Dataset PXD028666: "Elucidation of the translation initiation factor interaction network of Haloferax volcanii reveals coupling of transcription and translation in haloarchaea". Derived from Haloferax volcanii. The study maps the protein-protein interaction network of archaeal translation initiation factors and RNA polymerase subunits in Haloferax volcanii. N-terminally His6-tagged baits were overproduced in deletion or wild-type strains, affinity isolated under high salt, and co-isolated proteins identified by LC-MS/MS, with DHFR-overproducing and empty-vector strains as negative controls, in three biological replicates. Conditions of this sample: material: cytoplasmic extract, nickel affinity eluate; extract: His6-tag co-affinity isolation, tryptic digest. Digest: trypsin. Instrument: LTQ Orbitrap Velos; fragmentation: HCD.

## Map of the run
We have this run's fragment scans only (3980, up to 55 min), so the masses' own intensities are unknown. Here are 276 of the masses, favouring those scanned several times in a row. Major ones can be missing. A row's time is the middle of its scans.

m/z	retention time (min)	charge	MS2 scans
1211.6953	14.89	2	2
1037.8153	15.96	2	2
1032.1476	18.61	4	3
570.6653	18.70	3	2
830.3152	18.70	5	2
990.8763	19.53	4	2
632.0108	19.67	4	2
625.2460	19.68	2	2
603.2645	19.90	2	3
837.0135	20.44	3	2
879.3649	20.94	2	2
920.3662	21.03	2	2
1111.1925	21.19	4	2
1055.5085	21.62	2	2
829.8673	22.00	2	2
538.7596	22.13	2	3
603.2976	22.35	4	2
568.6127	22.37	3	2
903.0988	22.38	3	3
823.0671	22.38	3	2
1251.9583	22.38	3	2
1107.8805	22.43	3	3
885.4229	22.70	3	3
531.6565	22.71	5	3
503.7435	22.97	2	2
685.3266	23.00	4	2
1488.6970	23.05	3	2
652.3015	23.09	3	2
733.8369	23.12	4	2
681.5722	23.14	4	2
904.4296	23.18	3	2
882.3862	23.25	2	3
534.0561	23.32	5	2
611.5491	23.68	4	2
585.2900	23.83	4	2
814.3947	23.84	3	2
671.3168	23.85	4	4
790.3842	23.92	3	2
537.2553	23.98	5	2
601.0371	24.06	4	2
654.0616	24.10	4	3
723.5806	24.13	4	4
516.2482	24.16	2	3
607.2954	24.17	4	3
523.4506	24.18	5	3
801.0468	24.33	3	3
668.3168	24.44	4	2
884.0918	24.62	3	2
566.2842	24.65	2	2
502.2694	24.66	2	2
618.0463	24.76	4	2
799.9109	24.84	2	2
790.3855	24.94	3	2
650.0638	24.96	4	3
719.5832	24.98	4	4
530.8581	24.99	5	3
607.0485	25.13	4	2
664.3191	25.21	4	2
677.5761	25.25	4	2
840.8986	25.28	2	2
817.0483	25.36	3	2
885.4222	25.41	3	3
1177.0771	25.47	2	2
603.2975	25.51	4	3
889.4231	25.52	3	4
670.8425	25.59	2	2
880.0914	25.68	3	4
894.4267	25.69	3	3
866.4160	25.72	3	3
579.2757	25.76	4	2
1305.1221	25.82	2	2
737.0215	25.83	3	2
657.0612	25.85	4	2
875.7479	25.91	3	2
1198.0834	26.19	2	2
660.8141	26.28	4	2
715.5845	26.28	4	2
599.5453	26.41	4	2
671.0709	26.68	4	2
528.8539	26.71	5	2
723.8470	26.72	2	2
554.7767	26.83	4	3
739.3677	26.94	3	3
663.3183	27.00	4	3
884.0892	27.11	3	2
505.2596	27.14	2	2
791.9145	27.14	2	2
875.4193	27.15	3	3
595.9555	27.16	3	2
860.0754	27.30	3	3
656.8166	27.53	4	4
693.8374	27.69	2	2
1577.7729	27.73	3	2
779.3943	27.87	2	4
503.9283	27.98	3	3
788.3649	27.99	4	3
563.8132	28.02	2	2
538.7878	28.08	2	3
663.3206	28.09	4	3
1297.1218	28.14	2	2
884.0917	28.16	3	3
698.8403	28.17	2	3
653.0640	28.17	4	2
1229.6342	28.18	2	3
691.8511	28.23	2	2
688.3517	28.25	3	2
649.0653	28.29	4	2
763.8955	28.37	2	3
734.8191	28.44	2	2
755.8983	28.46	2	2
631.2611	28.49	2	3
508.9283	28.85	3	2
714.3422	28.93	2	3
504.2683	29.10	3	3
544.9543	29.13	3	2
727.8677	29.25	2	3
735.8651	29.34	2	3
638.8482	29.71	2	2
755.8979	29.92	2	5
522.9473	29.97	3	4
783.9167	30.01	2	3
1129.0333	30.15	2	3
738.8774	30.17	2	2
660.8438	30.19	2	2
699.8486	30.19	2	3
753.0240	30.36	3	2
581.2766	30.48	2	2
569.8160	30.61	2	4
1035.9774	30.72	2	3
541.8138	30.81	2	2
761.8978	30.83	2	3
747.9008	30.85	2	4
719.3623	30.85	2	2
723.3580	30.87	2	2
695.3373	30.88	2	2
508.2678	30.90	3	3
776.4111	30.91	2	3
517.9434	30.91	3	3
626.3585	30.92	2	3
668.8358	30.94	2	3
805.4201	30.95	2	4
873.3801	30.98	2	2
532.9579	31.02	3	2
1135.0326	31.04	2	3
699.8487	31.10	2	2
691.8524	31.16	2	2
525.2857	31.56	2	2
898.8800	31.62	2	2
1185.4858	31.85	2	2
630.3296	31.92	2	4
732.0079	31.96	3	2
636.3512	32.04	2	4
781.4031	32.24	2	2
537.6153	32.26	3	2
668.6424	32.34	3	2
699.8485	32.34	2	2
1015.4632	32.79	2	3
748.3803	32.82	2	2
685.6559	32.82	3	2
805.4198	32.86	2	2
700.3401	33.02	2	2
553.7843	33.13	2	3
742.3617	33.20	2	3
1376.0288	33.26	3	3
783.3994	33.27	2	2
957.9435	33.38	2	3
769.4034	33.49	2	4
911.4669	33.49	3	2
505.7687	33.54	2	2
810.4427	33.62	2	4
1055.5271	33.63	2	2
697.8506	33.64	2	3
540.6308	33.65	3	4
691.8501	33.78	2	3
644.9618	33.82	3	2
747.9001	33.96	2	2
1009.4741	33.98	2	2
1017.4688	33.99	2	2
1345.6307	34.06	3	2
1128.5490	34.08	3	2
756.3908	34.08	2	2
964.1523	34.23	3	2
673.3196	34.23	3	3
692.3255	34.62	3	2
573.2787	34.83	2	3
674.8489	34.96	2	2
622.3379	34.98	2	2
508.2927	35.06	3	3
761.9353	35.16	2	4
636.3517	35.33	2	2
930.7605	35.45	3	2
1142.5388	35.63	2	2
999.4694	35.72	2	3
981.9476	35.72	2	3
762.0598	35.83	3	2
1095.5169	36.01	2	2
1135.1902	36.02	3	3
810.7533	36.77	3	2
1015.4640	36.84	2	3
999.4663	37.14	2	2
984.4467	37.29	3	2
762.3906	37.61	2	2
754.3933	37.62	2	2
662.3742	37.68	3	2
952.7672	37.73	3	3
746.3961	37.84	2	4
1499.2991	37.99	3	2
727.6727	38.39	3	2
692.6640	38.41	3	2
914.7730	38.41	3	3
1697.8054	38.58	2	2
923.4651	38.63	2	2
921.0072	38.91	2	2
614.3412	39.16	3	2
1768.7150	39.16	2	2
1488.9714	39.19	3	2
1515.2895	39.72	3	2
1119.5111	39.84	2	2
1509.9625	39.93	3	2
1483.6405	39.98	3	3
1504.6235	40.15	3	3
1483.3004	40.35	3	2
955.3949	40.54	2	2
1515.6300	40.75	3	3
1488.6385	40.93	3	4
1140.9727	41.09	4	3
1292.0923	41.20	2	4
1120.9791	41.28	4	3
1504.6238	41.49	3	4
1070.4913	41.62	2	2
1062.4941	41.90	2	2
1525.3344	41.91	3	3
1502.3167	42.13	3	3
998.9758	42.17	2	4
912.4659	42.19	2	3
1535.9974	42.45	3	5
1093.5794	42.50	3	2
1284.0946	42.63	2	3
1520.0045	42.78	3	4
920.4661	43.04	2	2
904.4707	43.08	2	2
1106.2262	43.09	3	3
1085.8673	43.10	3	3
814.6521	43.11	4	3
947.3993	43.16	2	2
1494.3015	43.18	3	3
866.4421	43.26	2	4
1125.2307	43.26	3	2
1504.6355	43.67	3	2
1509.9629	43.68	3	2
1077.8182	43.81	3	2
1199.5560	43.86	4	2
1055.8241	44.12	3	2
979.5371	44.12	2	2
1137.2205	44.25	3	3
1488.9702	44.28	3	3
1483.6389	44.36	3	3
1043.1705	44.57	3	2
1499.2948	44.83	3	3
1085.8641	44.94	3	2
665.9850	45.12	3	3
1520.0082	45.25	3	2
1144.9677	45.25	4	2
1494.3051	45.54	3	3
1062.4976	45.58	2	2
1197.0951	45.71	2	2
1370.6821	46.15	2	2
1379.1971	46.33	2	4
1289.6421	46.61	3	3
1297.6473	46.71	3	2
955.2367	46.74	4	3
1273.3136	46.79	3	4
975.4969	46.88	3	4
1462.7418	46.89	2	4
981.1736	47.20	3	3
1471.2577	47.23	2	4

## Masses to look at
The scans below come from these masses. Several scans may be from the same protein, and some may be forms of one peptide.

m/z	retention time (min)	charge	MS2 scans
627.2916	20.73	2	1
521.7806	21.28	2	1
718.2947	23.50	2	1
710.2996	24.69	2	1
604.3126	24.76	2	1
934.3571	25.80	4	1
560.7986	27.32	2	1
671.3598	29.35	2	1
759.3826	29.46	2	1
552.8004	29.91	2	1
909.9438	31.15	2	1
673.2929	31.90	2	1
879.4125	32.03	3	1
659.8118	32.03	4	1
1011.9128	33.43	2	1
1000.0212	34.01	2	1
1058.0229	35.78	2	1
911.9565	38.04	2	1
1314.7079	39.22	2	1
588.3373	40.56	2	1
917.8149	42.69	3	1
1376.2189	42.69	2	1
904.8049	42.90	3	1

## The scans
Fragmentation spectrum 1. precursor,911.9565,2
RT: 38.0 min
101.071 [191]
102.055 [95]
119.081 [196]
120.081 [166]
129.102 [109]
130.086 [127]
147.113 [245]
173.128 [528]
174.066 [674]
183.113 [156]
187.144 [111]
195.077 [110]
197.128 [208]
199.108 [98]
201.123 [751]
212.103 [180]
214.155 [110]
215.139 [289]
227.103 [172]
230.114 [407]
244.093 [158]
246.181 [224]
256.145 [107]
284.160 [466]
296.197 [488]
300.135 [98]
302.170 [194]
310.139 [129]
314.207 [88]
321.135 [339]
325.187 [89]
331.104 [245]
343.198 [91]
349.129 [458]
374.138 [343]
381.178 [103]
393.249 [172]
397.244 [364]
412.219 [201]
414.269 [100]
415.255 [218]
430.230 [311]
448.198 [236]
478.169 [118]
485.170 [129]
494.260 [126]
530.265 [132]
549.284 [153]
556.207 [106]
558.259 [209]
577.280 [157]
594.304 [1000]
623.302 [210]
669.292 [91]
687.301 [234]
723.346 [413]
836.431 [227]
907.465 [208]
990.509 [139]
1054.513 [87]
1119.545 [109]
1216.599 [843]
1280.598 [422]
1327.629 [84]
Explained peaks: no assignments
Call: unidentified

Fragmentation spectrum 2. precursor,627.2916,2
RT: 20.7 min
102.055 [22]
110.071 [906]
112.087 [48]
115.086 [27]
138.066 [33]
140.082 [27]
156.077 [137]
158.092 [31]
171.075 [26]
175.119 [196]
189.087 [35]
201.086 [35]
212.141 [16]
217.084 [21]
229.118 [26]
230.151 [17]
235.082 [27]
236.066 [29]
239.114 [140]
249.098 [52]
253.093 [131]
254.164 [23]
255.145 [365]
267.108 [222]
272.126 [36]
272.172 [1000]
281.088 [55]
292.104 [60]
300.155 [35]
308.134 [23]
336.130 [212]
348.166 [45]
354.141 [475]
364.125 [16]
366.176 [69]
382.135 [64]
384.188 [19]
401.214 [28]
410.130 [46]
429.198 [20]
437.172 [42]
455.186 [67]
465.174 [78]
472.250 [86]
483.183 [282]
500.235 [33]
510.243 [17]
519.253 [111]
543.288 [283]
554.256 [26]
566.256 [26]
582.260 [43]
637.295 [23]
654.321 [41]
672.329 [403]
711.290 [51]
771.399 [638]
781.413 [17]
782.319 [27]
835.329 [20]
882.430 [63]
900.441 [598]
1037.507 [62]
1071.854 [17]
Explained peaks: 175.119 y(1) +R, 272.172 y(2) +P, 401.214 y(3) +E, 472.250 y(4) +A, 543.288 y(5) +A, 672.329 y(6) +E, 771.399 y(7) +V, 900.441 y(8) +E, 1037.507 y(9) +H, 519.253 y(9)^2, 217.084 b(2) +TD, 354.141 b(3) +H, 483.183 b(4) +E, 711.290 b(6) +VE, 158.092 y(1)-NH3, 255.145 y(2)-NH3, 384.188 y(3)-NH3, 654.321 y(6)-H2O, 882.430 y(8)-H2O, 510.243 y(9)-H2O^2, 336.130 b(3)-H2O, 465.174 b(4)-H2O, 189.087 a(2), 455.186 a(4), 201.086 EA internal, 229.118 EV internal, 239.114 HE-CO internal, 249.098 HE-H2O internal, 253.093 DH internal, 267.108 HE internal, 272.126 EAA internal, 300.155 VEA internal, 348.166 HEV-H2O internal, 364.125 DHE-H2O internal, 366.176 HEV internal, 382.135 DHE internal, 429.198 EVEA internal, 102.055 imm E, 110.071 imm H, 112.087 imm R-NH3
Call: TDHEVEAAEPR
Confidence: 99%

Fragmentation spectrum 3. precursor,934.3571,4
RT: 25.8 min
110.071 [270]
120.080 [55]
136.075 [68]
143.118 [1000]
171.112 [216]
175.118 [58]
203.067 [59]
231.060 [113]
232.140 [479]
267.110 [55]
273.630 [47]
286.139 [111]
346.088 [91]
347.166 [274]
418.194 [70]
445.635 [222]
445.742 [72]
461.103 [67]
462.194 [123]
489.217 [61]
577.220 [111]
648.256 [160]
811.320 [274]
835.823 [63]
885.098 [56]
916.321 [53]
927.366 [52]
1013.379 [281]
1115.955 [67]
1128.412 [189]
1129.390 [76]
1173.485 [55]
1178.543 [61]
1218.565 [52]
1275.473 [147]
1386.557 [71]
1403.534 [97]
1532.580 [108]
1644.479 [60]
Explained peaks: 175.118 y(1) +R, 232.140 y(2) +G, 347.166 y(3) +D, 462.194 y(4) +D, 577.220 y(5) +D, 648.256 y(6) +A, 811.320 y(7) +Y, 1013.379 y(9) +SD, 1128.412 y(10) +D, 1275.473 y(11) +F, 1403.534 y(12) +Q, 1532.580 y(13) +E, 171.112 b(2) +GL, 286.139 b(3) +D, 143.118 a(2), 203.067 DS internal, 231.060 DD internal, 267.110 EH internal, 346.088 DDD internal, 110.071 imm H, 120.080 imm F, 136.075 imm Y
Call: GLDDDDAM[+15.9949]FEEHDHHGEVHEQFDSDYADDDGR
Confidence: 90%

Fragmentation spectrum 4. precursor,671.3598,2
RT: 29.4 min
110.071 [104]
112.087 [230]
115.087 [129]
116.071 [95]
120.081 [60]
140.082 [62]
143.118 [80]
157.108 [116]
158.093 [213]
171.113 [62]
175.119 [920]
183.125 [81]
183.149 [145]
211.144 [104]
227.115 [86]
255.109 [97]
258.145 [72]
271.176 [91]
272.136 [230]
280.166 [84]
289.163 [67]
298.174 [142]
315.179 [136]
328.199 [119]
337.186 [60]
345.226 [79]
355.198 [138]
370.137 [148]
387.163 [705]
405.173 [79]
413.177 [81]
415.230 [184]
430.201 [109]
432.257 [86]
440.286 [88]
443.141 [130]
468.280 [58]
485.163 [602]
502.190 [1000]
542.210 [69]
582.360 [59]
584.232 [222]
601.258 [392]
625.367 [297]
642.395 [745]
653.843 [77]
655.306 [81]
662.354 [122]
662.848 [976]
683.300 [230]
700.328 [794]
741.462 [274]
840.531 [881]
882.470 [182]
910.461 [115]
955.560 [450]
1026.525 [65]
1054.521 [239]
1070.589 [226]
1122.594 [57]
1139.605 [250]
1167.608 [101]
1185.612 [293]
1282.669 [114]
Explained peaks: 175.119 y(1) +R, 345.226 y(3) +GL, 432.257 y(4) +S, 642.395 y(6) +PL, 741.462 y(7) +V, 840.531 y(8) +V, 955.560 y(9) +D, 1070.589 y(10) +D, 1185.612 y(11) +D, 272.136 b(2) +RD, 387.163 b(3) +D, 502.190 b(4) +D, 601.258 b(5) +V, 700.328 b(6) +V, 910.461 b(8) +PL, 1054.521 b(10) +SG, 1167.608 b(11) +L, 157.108 y(1)-H2O, 158.093 y(1)-NH3, 271.176 y(2)-NH3, 328.199 y(3)-NH3, 415.230 y(4)-NH3, 625.367 y(6)-NH3, 255.109 b(2)-NH3, 370.137 b(3)-NH3, 485.163 b(4)-NH3, 584.232 b(5)-NH3, 683.300 b(6)-NH3, 882.470 a(8), 1026.525 a(10), 1139.605 a(11), 662.354 prec-H2O^2, 662.848 prec-NH3^2, 143.118 GL-CO internal, 171.113 GL internal, 183.149 PL-CO internal, 211.144 PL internal, 258.145 LSG internal, 355.198 PLSG internal, 468.280 PLSGL internal, 112.087 imm R-NH3
Call: RDDDVVPLSGLR
Confidence: 99%

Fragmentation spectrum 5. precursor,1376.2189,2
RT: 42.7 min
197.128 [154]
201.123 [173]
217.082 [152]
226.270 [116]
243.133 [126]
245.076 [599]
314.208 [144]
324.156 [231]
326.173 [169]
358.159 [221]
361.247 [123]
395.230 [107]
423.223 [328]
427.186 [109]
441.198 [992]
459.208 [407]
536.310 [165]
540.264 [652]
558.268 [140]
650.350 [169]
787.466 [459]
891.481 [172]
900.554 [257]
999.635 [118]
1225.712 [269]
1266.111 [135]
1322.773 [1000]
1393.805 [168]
Explained peaks: 361.247 y(3) +TLK, 787.466 y(8), 900.554 y(9) +L, 999.635 y(10) +V, 1225.712 y(12) +PE, 1322.773 y(13) +P, 1393.805 y(14) +A, 245.076 b(2) +DE, 358.159 b(3) +I, 459.208 b(4) +T, 558.268 b(5) +V, 441.198 b(4)-H2O, 540.264 b(5)-H2O, 217.082 a(2), 201.123 TV internal, 243.133 EI internal, 314.208 ITV internal, 324.156 PPE internal, 326.173 PEV internal, 423.223 PPEV internal, 536.310 PPEVL internal
Call: DEITVLETNLDDAPPEVLGGLQATLK
Confidence: 90%

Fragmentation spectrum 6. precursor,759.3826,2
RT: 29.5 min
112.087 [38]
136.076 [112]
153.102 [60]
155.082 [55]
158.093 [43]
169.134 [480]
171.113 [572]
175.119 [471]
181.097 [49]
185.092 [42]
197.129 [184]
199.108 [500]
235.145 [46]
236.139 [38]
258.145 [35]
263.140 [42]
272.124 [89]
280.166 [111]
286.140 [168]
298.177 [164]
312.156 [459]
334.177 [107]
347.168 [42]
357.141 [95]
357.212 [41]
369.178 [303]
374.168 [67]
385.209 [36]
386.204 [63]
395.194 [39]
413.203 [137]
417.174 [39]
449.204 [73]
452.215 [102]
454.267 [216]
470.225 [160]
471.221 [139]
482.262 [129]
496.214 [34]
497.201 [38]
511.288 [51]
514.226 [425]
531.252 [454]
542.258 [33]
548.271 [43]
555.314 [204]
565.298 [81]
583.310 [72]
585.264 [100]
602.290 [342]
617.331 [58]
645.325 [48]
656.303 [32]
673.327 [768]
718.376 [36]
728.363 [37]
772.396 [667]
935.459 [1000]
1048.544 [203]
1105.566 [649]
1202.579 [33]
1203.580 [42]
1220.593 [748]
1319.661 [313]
Explained peaks: 175.119 y(1) +R, 347.168 y(3) +GD, 531.252 y(5) +PS, 602.290 y(6) +A, 673.327 y(7) +A, 772.396 y(8) +V, 935.459 y(9) +Y, 1048.544 y(10) +L, 1105.566 y(11) +G, 1220.593 y(12) +D, 1319.661 y(13) +V, 199.108 b(2) +TP, 298.177 b(3) +V, 413.203 b(4) +D, 470.225 b(5) +G, 583.310 b(6) +L, 158.093 y(1)-NH3, 417.174 y(4)-NH3, 514.226 y(5)-NH3, 585.264 y(6)-NH3, 656.303 y(7)-NH3, 1202.579 y(12)-H2O, 181.097 b(2)-H2O, 280.166 b(3)-H2O, 395.194 b(4)-H2O, 452.215 b(5)-H2O, 565.298 b(6)-H2O, 728.363 b(7)-H2O, 171.113 a(2), 385.209 a(4), 555.314 a(6), 169.134 PV-CO internal, 185.092 PS internal, 197.129 PV internal, 235.145 YV-CO internal, 263.140 YV internal, 272.124 VDG internal, 286.140 DGL internal, 312.156 PVD internal, 334.177 GLY internal, 357.141 PSGD internal, 369.178 PVDG internal, 449.204 DGLY internal, 482.262 PVDGL internal, 645.325 PVDGLY internal, 112.087 imm R-NH3, 136.076 imm Y, 1203.580 y(12)-H2O iso1
Call: TPVDGLYVAAPSGDR
Confidence: 99%

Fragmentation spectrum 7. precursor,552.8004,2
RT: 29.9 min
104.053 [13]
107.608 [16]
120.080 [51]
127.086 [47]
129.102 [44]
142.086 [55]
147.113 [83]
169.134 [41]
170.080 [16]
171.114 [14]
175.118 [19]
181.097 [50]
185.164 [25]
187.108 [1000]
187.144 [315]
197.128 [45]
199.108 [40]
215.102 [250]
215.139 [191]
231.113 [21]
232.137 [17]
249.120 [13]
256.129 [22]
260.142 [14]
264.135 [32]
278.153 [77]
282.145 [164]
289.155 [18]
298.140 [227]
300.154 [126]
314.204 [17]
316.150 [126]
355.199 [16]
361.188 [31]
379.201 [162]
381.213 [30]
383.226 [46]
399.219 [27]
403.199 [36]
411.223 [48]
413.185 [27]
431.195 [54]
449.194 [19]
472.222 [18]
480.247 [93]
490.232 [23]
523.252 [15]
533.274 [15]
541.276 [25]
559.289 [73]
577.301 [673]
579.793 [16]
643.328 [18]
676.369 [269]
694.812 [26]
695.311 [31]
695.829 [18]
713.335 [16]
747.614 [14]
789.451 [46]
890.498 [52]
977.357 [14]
Explained peaks: 147.113 y(1) +K, 278.153 y(2) +M, 379.201 y(3) +T, 480.247 y(4) +T, 577.301 y(5) +P, 289.155 y(5)^2, 676.369 y(6) +V, 789.451 y(7) +I, 890.498 y(8) +T, 215.102 b(2) +DV, 316.150 b(3) +T, 129.102 y(1)-H2O, 260.142 y(2)-H2O, 361.188 y(3)-H2O, 559.289 y(5)-H2O, 298.140 b(3)-H2O, 411.223 b(4)-H2O, 187.108 a(2), 169.134 VP-CO internal, 171.114 PT-CO internal, 181.097 PT-H2O internal, 187.144 TI-CO internal, 197.128 VP internal, 199.108 PT internal, 215.139 TI internal, 282.145 PTT-H2O internal, 300.154 PTT internal, 431.195 PTTM internal, 104.053 imm M
Call: DVTIVPTTMK
Confidence: 99%

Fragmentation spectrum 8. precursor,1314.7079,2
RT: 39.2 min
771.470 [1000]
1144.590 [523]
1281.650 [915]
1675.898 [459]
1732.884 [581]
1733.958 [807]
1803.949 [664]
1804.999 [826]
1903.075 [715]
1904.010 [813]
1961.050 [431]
Explained peaks: 771.470 y(7), 1144.590 y(12), 1281.650 y(13) +H, 1675.898 y(17), 1803.949 y(19) +AG
Call: ADGGNVLVVAGPALIHSGGGDALAELVR
Confidence: 60%

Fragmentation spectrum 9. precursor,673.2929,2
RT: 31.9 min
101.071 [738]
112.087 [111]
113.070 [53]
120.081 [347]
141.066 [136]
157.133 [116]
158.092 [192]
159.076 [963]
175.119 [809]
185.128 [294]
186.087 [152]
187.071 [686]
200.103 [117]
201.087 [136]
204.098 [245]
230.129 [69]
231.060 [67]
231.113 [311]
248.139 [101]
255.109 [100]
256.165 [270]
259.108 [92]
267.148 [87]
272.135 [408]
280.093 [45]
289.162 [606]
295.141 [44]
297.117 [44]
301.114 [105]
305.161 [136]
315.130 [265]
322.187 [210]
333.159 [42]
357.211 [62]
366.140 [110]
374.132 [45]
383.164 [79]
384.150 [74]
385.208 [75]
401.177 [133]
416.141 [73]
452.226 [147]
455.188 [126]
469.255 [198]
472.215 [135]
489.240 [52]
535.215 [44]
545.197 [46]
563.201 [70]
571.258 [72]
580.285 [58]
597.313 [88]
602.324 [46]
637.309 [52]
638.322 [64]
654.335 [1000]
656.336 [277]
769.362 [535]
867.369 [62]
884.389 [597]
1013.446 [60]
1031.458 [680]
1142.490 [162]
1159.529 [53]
Explained peaks: 175.119 y(1) +R, 322.187 y(2) +F, 469.255 y(3) +F, 597.313 y(4) +Q, 654.335 y(5) +G, 769.362 y(6) +D, 884.389 y(7) +D, 1031.458 y(8) +F, 187.071 b(2) +DA, 315.130 b(3) +Q, 158.092 y(1)-NH3, 305.161 y(2)-NH3, 452.226 y(3)-NH3, 580.285 y(4)-NH3, 637.309 y(5)-NH3, 867.369 y(7)-NH3, 1013.446 y(8)-H2O, 1142.490 y(9)-NH3, 571.258 y(9)-H2O^2, 297.117 b(3)-H2O, 159.076 a(2), 186.087 GQ internal, 200.103 AQ internal, 231.060 DD internal, 301.114 DGQ internal, 416.141 DDGQ internal, 101.071 imm Q, 112.087 imm R-NH3, 120.081 imm F
Call: DAQFDDGQFFR
Confidence: 99%

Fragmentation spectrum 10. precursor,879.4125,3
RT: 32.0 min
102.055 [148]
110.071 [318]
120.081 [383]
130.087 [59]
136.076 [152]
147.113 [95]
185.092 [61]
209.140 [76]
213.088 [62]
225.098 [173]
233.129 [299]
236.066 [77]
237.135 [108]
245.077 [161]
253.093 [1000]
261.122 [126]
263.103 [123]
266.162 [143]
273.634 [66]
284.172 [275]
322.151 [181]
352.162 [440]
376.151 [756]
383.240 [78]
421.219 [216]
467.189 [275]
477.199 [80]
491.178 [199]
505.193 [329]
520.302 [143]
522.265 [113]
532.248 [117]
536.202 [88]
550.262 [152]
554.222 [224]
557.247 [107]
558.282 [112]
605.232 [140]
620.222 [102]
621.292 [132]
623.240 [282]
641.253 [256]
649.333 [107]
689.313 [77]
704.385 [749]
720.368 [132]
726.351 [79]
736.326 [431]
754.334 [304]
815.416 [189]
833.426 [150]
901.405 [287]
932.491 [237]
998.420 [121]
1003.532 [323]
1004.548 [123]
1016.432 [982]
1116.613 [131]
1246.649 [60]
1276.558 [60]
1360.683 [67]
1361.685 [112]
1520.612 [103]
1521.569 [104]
Explained peaks: 147.113 y(1) +K, 284.172 y(2) +H, 383.240 y(3) +V, 520.302 y(4) +H, 704.385 y(6) +PS, 833.426 y(7) +E, 932.491 y(8) +V, 1003.532 y(9) +A, 1116.613 y(10) +L, 1360.683 y(12) +DE, 253.093 b(2) +DH, 352.162 b(3) +V, 467.189 b(4) +D, 554.222 b(5) +S, 641.253 b(6) +S, 754.334 b(7) +L, 901.405 b(8) +F, 1016.432 b(9) +D, 557.247 b(10)^2 +P, 1276.558 b(11) +Y, 1520.612 b(13) +DE, 130.087 y(1)-NH3, 266.162 y(2)-H2O, 815.416 y(7)-H2O, 623.240 b(6)-H2O, 736.326 b(7)-H2O, 998.420 b(9)-H2O, 225.098 a(2), 185.092 PS internal, 209.140 HV-CO internal, 213.088 DP internal, 233.129 PY-CO internal, 237.135 HV internal, 245.077 DE internal, 261.122 PY internal, 263.103 FD internal, 322.151 PSH internal, 376.151 DPY internal, 421.219 PSHV internal, 491.178 DPYD internal, 505.193 PYDE internal, 558.282 PSHVH internal, 689.313 PYDELA internal, 102.055 imm E, 110.071 imm H, 120.081 imm F, 136.076 imm Y
Call: DHVDSSLFDPYDELAVEPSHVHK
Confidence: 99%

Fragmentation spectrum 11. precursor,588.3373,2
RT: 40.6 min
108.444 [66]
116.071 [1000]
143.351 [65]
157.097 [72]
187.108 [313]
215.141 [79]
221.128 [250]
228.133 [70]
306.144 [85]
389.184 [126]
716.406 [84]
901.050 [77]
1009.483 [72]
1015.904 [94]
Explained peaks: 116.071 y(1) +P, 187.108 y(2) +A, 306.144 b(3) +TFG, 389.184 b(4)-H2O, 716.406 b(7)-H2O, 221.128 a(2), 157.097 VG internal, 215.141 TL internal, 228.133 GVA internal
Call: TFGTLLTVGVAP
Confidence: 90%

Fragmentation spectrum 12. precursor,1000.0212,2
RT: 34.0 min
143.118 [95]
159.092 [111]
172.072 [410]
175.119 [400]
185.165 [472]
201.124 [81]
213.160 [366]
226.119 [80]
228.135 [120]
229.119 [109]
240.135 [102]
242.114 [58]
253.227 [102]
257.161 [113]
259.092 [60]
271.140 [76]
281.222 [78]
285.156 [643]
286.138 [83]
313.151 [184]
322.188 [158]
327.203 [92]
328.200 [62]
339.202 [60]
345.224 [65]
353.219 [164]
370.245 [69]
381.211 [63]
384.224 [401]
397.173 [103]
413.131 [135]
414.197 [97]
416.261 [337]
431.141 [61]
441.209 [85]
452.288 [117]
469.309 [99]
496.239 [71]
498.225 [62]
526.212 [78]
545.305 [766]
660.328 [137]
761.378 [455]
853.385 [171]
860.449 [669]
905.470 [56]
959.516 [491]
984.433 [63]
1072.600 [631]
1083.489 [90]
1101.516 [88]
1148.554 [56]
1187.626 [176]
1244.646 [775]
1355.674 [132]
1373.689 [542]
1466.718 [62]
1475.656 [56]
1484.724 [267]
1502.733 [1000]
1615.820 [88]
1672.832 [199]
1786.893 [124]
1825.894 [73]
Explained peaks: 175.119 y(1) +R, 345.224 y(3) +GI, 416.261 y(4) +A, 545.305 y(5) +E, 660.328 y(6) +D, 761.378 y(7) +T, 860.449 y(8) +V, 959.516 y(9) +V, 1072.600 y(10) +L, 1187.626 y(11) +D, 1244.646 y(12) +G, 1373.689 y(13) +E, 1502.733 y(14) +E, 1615.820 y(15) +I, 1672.832 y(16) +G, 1786.893 y(17) +N, 213.160 b(2) +VL, 327.203 b(3) +N, 384.224 b(4) +G, 328.200 y(3)-NH3, 1355.674 y(13)-H2O, 1484.724 y(14)-H2O, 185.165 a(2), 172.072 NG internal, 201.124 VT internal, 228.135 LN internal, 229.119 DL internal, 259.092 EE internal, 285.156 LNG internal, 286.138 GDL internal, 414.197 NGIE internal, 431.141 EEGD internal
Call: VLNGIEEGDLVVTDEAGIR
Confidence: 99%

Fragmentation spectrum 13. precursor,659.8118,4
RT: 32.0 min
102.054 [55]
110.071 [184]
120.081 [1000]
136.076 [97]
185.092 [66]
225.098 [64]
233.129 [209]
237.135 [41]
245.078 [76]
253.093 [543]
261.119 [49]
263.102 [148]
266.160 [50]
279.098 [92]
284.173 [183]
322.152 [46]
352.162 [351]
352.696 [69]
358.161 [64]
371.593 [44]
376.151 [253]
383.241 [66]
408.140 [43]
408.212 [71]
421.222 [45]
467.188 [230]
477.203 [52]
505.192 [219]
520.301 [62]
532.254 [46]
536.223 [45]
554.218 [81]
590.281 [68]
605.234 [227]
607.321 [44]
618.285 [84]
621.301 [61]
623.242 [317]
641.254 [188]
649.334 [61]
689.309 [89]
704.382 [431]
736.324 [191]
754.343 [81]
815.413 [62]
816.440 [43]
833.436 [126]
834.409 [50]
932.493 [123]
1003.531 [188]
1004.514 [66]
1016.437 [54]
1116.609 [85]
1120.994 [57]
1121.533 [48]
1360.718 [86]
The same neutral mass as scan 10, at another charge and at about the same time. The peaks in common include scan 10's y(2), y(3), y(4), y(6), y(7), y(8), y(9) and y(10).
Explained peaks: 284.173 y(2) +HK, 383.241 y(3) +V, 520.301 y(4) +H, 607.321 y(5) +S, 704.382 y(6) +P, 352.696 y(6)^2, 833.436 y(7) +E, 932.493 y(8) +V, 1003.531 y(9) +A, 1116.609 y(10) +L, 253.093 b(2) +DH, 352.162 b(3) +V, 467.188 b(4) +D, 554.218 b(5) +S, 641.254 b(6) +S, 754.343 b(7) +L, 1016.437 b(9) +FD, 266.160 y(2)-H2O, 815.413 y(7)-H2O, 408.212 y(7)-H2O^2, 623.242 b(6)-H2O, 736.324 b(7)-H2O, 225.098 a(2), 185.092 PS internal, 237.135 HV internal, 245.078 DE internal, 263.102 FD internal, 279.098 YD internal, 322.152 PSH internal, 358.161 DEL internal, 376.151 DPY internal, 408.140 YDE internal, 421.222 PSHV internal, 505.192 PYDE internal, 689.309 PYDELA internal, 102.054 imm E, 110.071 imm H, 120.081 imm F, 136.076 imm Y
Call: DHVDSSLFDPYDELAVEPSHVHK
Confidence: 99%

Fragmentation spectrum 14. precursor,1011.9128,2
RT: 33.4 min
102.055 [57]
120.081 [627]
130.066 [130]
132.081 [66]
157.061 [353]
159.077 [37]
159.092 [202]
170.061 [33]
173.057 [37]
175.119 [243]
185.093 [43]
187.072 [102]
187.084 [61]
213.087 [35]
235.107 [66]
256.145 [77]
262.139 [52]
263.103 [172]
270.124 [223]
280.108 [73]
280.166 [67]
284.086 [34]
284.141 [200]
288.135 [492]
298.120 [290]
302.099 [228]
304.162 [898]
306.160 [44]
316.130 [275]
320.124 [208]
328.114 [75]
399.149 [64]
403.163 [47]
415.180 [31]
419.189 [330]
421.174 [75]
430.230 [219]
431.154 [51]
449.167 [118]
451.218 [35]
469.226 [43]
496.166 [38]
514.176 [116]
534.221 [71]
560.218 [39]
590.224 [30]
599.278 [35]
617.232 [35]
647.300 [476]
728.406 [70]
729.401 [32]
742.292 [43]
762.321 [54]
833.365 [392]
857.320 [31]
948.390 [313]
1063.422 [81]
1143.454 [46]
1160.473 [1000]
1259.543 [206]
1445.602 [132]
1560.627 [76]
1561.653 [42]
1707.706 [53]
Explained peaks: 175.119 y(1) +R, 304.162 y(2) +E, 419.189 y(3) +D, 534.221 y(4) +D, 647.300 y(5) +L, 762.321 y(6) +D, 833.365 y(7) +A, 948.390 y(8) +D, 1063.422 y(9) +D, 1160.473 y(10) +P, 1259.543 y(11) +V, 1445.602 y(13) +GE, 1560.627 y(14) +D, 1707.706 y(15) +F, 316.130 b(2) +EW, 1143.454 y(10)-NH3, 298.120 b(2)-H2O, 560.218 b(4)-H2O, 617.232 b(5)-H2O, 102.055 a(1), 288.135 a(2), 159.077 GE-CO internal, 173.057 DG internal, 185.093 PD-CO internal, 187.072 GE internal, 213.087 PD internal, 235.107 FD-CO internal, 263.103 FD internal, 284.086 DGE-H2O internal, 302.099 DGE internal, 320.124 FDG internal, 328.114 PDD internal, 399.149 PDDA internal, 415.180 DADL internal, 449.167 FDGE internal, 514.176 PDDAD internal, 120.081 imm F, 159.092 imm W
Call: EWFDGEVPDDADLDDER
Confidence: 99%

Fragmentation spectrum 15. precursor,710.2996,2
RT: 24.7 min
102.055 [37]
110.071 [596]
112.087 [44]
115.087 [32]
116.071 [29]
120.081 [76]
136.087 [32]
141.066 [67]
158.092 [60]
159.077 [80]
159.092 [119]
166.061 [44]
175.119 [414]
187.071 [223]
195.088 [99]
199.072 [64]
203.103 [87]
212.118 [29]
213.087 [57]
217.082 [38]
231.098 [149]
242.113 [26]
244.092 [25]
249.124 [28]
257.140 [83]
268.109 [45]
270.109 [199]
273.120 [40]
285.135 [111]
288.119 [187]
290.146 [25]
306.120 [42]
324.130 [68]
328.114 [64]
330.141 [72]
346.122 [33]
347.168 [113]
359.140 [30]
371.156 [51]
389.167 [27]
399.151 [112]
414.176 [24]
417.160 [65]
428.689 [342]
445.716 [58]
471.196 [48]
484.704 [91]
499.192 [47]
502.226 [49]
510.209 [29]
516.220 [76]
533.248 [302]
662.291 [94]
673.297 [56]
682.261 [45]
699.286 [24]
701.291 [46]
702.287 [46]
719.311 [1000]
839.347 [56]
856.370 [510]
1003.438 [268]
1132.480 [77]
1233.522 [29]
Explained peaks: 175.119 y(1) +R, 290.146 y(2) +D, 347.168 y(3) +G, 533.248 y(4) +W, 662.291 y(5) +E, 719.311 y(6) +G, 856.370 y(7) +H, 428.689 y(7)^2, 1003.438 y(8) +F, 502.226 y(8)^2, 1132.480 y(9) +E, 1233.522 y(10) +T, 187.071 b(2) +AD, 288.119 b(3) +T, 417.160 b(4) +E, 701.291 b(6) +FH, 158.092 y(1)-NH3, 273.120 y(2)-NH3, 330.141 y(3)-NH3, 516.220 y(4)-NH3, 702.287 y(6)-NH3, 839.347 y(7)-NH3, 270.109 b(3)-H2O, 399.151 b(4)-H2O, 159.077 a(2), 389.167 a(4), 673.297 a(6), 195.088 HG internal, 199.072 DT-H2O internal, 203.103 TE-CO internal, 213.087 TE-H2O internal, 217.082 DT internal, 231.098 TE internal, 257.140 FH-CO internal, 285.135 FH internal, 306.120 HGE-H2O internal, 324.130 HGE internal, 328.114 DTE-H2O internal, 346.122 DTE internal, 414.176 EFH internal, 471.196 EFHG internal, 510.209 HGEW internal, 102.055 imm E, 110.071 imm H, 112.087 imm R-NH3, 120.081 imm F, 159.092 imm W
Call: ADTEFHGEWGDR
Confidence: 99%

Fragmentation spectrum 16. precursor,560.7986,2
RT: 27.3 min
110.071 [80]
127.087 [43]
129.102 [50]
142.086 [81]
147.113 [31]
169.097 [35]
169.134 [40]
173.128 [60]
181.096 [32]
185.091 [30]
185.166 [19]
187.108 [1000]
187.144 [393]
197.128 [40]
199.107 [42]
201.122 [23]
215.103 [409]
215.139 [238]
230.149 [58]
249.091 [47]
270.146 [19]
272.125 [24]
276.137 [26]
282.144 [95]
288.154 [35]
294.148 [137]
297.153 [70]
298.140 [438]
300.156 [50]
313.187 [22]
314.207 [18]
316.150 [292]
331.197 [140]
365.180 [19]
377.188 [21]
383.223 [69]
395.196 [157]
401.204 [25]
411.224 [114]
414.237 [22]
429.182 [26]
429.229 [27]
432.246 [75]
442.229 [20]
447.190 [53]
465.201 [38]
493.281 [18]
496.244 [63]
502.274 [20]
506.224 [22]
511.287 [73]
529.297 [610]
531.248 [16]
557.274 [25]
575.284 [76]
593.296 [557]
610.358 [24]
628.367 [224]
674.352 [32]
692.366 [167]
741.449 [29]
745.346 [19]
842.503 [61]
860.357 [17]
Relative to scan 7, the neutral mass is about 16.00 Da heavier. The peaks in common include that scan's b(2), b(3) and y(1). Shifted by that mass, divided by the ion's charge: scan 7's y(2) to 294.148, y(3) to 395.196, y(4) to 496.244, y(5) to 593.296, y(5)^2 to 297.153.
Explained peaks: 147.113 y(1) +K, 294.148 y(2) +M[+15.9949], 395.196 y(3) +T, 496.244 y(4) +T, 593.296 y(5) +P, 297.153 y(5)^2, 692.366 y(6) +V, 215.103 b(2) +DV, 316.150 b(3) +T, 129.102 y(1)-H2O, 230.149 y(2)-CH4SO, 276.137 y(2)-H2O, 331.197 y(3)-CH4SO, 377.188 y(3)-H2O, 432.246 y(4)-CH4SO, 529.297 y(5)-CH4SO, 575.284 y(5)-H2O, 628.367 y(6)-CH4SO, 674.352 y(6)-H2O, 741.449 y(7)-CH4SO, 842.503 y(8)-CH4SO, 298.140 b(3)-H2O, 411.224 b(4)-H2O, 187.108 a(2), 288.154 a(3), 169.134 VP-CO internal, 173.128 VT-CO internal, 181.096 PT-H2O internal, 187.144 TI-CO internal, 197.128 VP internal, 199.107 PT internal, 201.122 VT internal, 215.139 TI internal, 249.091 TM[+15.9949] internal, 282.144 PTT-H2O internal, 300.156 PTT internal, 314.207 VTI internal, 447.190 PTTM[+15.9949] internal
Call: DVTIVPTTM[+15.9949]K
Confidence: 99%

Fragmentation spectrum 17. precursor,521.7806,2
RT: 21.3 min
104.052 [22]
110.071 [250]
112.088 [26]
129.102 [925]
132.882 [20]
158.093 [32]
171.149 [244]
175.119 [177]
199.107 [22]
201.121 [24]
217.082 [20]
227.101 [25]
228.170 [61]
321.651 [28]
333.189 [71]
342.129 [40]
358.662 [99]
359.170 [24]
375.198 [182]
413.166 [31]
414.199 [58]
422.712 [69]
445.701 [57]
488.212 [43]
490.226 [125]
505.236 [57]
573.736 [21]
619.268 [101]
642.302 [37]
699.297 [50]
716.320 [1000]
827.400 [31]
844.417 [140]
Explained peaks: 175.119 y(1) +R, 375.198 y(3) +AE, 490.226 y(4) +D, 619.268 y(5) +E, 716.320 y(6) +P, 358.662 y(6)^2, 844.417 y(7) +K, 422.712 y(7)^2, 158.093 y(1)-NH3, 699.297 y(6)-NH3, 414.199 y(7)-NH3^2, 171.149 a(2), 199.107 PE-CO internal, 227.101 PE internal, 228.170 VK internal, 342.129 PED internal, 413.166 PEDA internal, 112.088 imm R-NH3
Call: VVKPEDAER
Confidence: 99%

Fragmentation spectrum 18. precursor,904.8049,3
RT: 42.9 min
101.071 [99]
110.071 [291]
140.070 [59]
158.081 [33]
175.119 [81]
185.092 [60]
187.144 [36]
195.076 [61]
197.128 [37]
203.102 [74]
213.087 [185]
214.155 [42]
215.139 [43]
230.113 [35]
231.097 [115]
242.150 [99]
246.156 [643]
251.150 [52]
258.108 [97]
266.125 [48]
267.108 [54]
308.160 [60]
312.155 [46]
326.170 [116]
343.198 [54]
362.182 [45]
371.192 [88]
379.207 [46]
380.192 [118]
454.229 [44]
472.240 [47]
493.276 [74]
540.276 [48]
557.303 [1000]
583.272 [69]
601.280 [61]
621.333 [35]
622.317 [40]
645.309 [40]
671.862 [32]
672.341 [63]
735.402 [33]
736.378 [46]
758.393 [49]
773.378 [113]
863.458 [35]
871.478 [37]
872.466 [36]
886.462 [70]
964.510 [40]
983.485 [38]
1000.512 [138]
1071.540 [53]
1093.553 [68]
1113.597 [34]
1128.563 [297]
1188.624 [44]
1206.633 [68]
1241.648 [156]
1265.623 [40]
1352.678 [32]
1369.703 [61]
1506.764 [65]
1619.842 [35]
Explained peaks: 175.119 y(1) +R, 246.156 y(2) +A, 557.303 y(5) +PVD, 773.378 y(7) +TD, 886.462 y(8) +L, 1000.512 y(9) +N, 1071.540 y(10) +A, 1128.563 y(11) +G, 1241.648 y(12) +I, 621.333 y(12)^2, 1369.703 y(13) +Q, 1506.764 y(14) +H, 1619.842 y(15) +L, 231.097 b(2) +ET, 472.240 b(4) +LQ, 601.280 b(5) +E, 964.510 b(8) +ILH, 1093.553 b(9) +E, 1206.633 b(10) +L, 736.378 b(12)^2 +HQ, 540.276 y(5)-NH3, 983.485 y(9)-NH3, 1352.678 y(13)-NH3, 213.087 b(2)-H2O, 326.170 b(3)-H2O, 454.229 b(4)-H2O, 583.272 b(5)-H2O, 1188.624 b(10)-H2O, 203.102 a(2), 187.144 TL-CO internal, 197.128 PV internal, 214.155 LQ-CO internal, 215.139 TL internal, 230.113 QE-CO internal, 242.150 LQ internal, 251.150 LH internal, 258.108 QE internal, 266.125 HQ internal, 267.108 HE internal, 312.155 DPV internal, 343.198 TLQ internal, 362.182 LHE-H2O internal, 371.192 LQE internal, 379.207 LHQ internal, 380.192 LHE internal, 493.276 EILH internal, 101.071 imm Q, 110.071 imm H
Call: ETLQEILHELHQIGANLTDPVDAR
Confidence: 99%

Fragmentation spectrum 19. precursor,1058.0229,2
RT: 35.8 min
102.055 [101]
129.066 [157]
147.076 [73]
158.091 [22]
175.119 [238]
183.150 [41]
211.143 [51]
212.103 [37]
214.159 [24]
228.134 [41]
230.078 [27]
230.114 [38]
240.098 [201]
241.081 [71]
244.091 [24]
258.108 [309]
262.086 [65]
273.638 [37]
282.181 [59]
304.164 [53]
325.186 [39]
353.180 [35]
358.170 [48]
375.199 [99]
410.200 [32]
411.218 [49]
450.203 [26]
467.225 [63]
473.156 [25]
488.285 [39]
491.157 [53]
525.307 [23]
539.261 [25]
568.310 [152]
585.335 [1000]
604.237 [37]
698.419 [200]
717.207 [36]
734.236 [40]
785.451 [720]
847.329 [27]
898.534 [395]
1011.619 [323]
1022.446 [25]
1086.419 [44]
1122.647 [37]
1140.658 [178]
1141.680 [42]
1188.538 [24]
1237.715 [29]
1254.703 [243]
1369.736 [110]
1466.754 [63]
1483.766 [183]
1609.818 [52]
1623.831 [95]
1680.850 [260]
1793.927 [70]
Explained peaks: no assignments
Call: unidentified

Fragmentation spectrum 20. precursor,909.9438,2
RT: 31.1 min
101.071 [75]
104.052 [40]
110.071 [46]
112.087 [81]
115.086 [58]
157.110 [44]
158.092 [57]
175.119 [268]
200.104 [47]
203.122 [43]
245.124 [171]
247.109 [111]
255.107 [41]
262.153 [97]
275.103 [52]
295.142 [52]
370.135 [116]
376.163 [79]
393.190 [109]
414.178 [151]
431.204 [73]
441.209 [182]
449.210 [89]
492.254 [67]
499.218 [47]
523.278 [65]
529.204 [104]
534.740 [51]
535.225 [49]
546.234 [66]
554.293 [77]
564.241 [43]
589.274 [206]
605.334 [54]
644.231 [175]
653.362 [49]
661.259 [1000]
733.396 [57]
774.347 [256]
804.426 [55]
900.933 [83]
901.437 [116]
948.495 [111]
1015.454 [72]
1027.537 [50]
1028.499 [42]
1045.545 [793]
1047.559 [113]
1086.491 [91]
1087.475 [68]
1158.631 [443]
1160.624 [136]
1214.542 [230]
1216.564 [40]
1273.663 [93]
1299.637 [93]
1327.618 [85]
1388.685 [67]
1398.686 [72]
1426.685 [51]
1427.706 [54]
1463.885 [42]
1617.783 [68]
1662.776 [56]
Explained peaks: no assignments
Call: unidentified

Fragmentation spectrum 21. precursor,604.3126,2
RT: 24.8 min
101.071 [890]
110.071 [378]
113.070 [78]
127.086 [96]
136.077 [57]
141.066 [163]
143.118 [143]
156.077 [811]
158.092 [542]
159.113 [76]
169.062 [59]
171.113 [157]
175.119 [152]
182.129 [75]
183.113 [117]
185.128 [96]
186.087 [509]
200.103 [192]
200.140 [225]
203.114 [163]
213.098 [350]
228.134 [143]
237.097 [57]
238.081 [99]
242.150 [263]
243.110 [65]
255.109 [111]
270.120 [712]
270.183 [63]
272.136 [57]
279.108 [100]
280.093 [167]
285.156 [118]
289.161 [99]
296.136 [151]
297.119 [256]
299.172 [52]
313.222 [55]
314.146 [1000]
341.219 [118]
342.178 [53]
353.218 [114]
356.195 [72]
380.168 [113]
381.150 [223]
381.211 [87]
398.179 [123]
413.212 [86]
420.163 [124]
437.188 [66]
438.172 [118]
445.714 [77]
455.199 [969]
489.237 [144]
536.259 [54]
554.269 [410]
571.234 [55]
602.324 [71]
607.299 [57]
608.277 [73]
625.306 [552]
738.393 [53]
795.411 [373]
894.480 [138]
Explained peaks: 156.077 y(1) +H, 213.098 y(2) +G, 270.120 y(3) +G, 398.179 y(4) +Q, 455.199 y(5) +G, 554.269 y(6) +V, 625.306 y(7) +A, 738.393 y(8) +I, 795.411 y(9) +G, 894.480 y(10) +V, 186.087 b(2) +NA, 314.146 b(3) +Q, 413.212 b(4) +V, 380.168 y(4)-H2O, 381.150 y(4)-NH3, 438.172 y(5)-NH3, 608.277 y(7)-NH3, 169.062 b(2)-NH3, 296.136 b(3)-H2O, 297.119 b(3)-NH3, 158.092 a(2), 143.118 GI-CO internal, 171.113 GI internal, 185.128 IA internal, 200.103 AQ internal, 200.140 QV-CO internal, 228.134 QV internal, 242.150 GIA internal, 243.110 GQG internal, 270.183 VGI internal, 285.156 QVG internal, 299.172 AQV internal, 341.219 VGIA internal, 342.178 VGQG internal, 356.195 AQVG internal, 101.071 imm Q, 110.071 imm H
Call: NAQVGIAVGQGGH
Confidence: 99%

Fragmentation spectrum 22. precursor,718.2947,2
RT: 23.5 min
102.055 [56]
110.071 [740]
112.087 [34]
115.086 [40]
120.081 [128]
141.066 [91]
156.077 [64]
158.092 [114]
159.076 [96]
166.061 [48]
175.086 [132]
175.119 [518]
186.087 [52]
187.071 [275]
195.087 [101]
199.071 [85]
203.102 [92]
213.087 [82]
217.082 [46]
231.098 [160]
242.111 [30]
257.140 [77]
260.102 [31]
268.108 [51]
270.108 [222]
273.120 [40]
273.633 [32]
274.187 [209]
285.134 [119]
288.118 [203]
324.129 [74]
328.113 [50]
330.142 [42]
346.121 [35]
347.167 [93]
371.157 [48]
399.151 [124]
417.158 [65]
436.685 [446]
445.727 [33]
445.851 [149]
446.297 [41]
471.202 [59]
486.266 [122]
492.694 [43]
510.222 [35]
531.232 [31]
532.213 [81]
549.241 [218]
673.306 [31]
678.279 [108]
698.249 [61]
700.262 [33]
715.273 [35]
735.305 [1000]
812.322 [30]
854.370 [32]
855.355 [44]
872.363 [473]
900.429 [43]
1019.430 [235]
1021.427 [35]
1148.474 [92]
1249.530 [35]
Against scan 15, this peptide measures about 15.99 Da heavier. Recurring here: that scan's b(2), b(3), b(4), y(1) and y(3). Shifted by that mass, divided by the ion's charge: scan 15's y(4) to 549.241, y(5) to 678.279, y(6) to 735.305, y(7) to 872.363, y(7)^2 to 436.685.
Explained peaks: 175.119 y(1) +R, 347.167 y(3) +GD, 549.241 y(4) +W[+15.9949], 678.279 y(5) +E, 735.305 y(6) +G, 872.363 y(7) +H, 436.685 y(7)^2, 1019.430 y(8) +F, 510.222 y(8)^2, 1148.474 y(9) +E, 1249.530 y(10) +T, 187.071 b(2) +AD, 288.118 b(3) +T, 417.158 b(4) +E, 158.092 y(1)-NH3, 273.120 y(2)-NH3, 330.142 y(3)-NH3, 531.232 y(4)-H2O, 532.213 y(4)-NH3, 270.108 b(3)-H2O, 399.151 b(4)-H2O, 159.076 a(2), 195.087 HG internal, 199.071 DT-H2O internal, 203.102 TE-CO internal, 213.087 TE-H2O internal, 217.082 DT internal, 231.098 TE internal, 257.140 FH-CO internal, 260.102 W[+15.9949]G internal, 285.134 FH internal, 324.129 HGE internal, 328.113 DTE-H2O internal, 346.121 DTE internal, 102.055 imm E, 110.071 imm H, 112.087 imm R-NH3, 120.081 imm F
Call: ADTEFHGEW[+15.9949]GDR
Confidence: 90%

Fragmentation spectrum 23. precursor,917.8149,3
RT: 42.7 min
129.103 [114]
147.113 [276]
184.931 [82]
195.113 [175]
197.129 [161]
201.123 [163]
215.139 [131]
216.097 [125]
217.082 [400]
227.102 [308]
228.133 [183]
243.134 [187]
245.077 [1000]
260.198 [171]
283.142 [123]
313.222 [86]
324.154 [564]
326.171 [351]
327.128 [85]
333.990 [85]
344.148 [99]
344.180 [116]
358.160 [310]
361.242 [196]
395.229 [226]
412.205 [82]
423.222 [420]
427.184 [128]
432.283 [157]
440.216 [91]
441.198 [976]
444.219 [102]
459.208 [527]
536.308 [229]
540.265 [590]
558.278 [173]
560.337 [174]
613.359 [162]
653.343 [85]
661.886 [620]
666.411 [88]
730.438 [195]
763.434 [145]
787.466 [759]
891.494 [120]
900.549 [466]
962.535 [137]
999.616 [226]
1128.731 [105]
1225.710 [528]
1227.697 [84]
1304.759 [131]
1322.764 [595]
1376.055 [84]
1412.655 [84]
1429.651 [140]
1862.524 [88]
The same neutral mass as scan 5, in a different charge state and at about the same time. The peaks in common include scan 5's b(4), b(5), y(3), y(8), y(9), y(10), y(12) and y(13).
Explained peaks: 147.113 y(1) +K, 260.198 y(2) +L, 361.242 y(3) +T, 432.283 y(4) +A, 560.337 y(5) +Q, 730.438 y(7) +GL, 787.466 y(8) +G, 900.549 y(9) +L, 999.616 y(10) +V, 1225.710 y(12) +PE, 613.359 y(12)^2, 1322.764 y(13) +P, 661.886 y(13)^2, 245.077 b(2) +DE, 358.160 b(3) +I, 459.208 b(4) +T, 558.278 b(5) +V, 1429.651 b(13), 129.103 y(1)-H2O, 1304.759 y(13)-H2O, 441.198 b(4)-H2O, 540.265 b(5)-H2O, 653.343 b(6)-H2O, 1412.655 b(13)-NH3, 217.082 a(2), 195.113 PP internal, 197.129 IT-H2O internal, 201.123 TV internal, 215.139 IT internal, 216.097 TN internal, 227.102 PE internal, 228.133 NL internal, 243.134 EI internal, 324.154 PPE internal, 326.171 PEV internal, 344.180 EIT internal, 423.222 PPEV internal, 536.308 PPEVL internal
Call: DEITVLETNLDDAPPEVLGGLQATLK
Confidence: 99%

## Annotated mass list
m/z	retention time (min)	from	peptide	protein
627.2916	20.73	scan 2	TDHEVEAAEPR	NAD(P)/FAD-dependent oxidoreductase (A0A8T5C4U4)
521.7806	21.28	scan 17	VVKPEDAER	larC
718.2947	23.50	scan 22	ADTEFHGEW[+15.9949]GDR	NAD(P)/FAD-dependent oxidoreductase (A0A8T5C4U4)
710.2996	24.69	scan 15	ADTEFHGEWGDR	NAD(P)/FAD-dependent oxidoreductase (A0A8T5C4U4)
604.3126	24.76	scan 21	NAQVGIAVGQGGH	NAD(P)/FAD-dependent oxidoreductase (A0A8T5C4U4)
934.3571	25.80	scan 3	GLDDDDAM[+15.9949]FEEHDHHGEVHEQFDSDYADDDGR	NAD(P)/FAD-dependent oxidoreductase (A0A8T5C4U4)
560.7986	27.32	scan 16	DVTIVPTTM[+15.9949]K	larC
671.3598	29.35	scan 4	RDDDVVPLSGLR	DUF2437 domain-containing protein (A0A558GEA2)
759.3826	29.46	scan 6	TPVDGLYVAAPSGDR	NAD(P)/FAD-dependent oxidoreductase (A0A8T5C4U4)
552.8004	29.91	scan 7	DVTIVPTTMK	larC
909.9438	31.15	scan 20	unassigned	-
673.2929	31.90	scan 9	DAQFDDGQFFR	DUF2437 domain-containing protein (A0A558GEA2)
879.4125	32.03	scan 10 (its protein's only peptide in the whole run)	DHVDSSLFDPYDELAVEPSHVHK	Metal-binding protein (A0A558G7V1) (rests on one peptide)
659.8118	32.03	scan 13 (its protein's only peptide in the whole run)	DHVDSSLFDPYDELAVEPSHVHK	Metal-binding protein (A0A558G7V1) (rests on one peptide)
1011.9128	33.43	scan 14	EWFDGEVPDDADLDDER	NAD(P)/FAD-dependent oxidoreductase (A0A8T5C4U4)
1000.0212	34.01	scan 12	VLNGIEEGDLVVTDEAGIR	Ornithine cyclodeaminase (A0A8T5BWY1)
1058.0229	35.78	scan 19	unassigned	-
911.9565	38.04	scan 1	unassigned	-
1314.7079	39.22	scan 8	ADGGNVLVVAGPALIHSGGGDALAELVR (uncertain)	Ornithine cyclodeaminase (A0A8T5BWY1), if the peptide is right
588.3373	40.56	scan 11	TFGTLLTVGVAP	Class I SAM-dependent methyltransferase (A0A8T5C9S0)
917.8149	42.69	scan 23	DEITVLETNLDDAPPEVLGGLQATLK	larC
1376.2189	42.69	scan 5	DEITVLETNLDDAPPEVLGGLQATLK	larC
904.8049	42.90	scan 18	ETLQEILHELHQIGANLTDPVDAR	Ornithine cyclodeaminase (A0A8T5BWY1)

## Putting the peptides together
- Scans 2, 3, 6, 14, 15, 21 and 22: 6 peptides of NAD(P)/FAD-dependent oxidoreductase (JK351_17155, A0A8T5C4U4). These scans cover residues 145-204, 232-243, 248-264 and 282-292 of its 329 residues.
- Scans 4 and 9: 2 peptides of DUF2437 domain-containing protein (FQA18_02805, A0A558GEA2). These scans cover residues 18-29 and 162-172 of its 283 residues.
- Scans 5, 7, 16, 17 and 23: 3 peptides of Putative nickel insertion protein (larC, A0A8T5C467). These scans cover residues 340-365, 371-380 and 391-399 of its 493 residues.
- Scans 12 and 18: 2 peptides of Ornithine cyclodeaminase (JK351_03835, A0A8T5BWY1). These scans cover residues 60-83 and 140-158 of its 416 residues. Scan 8 may belong here too.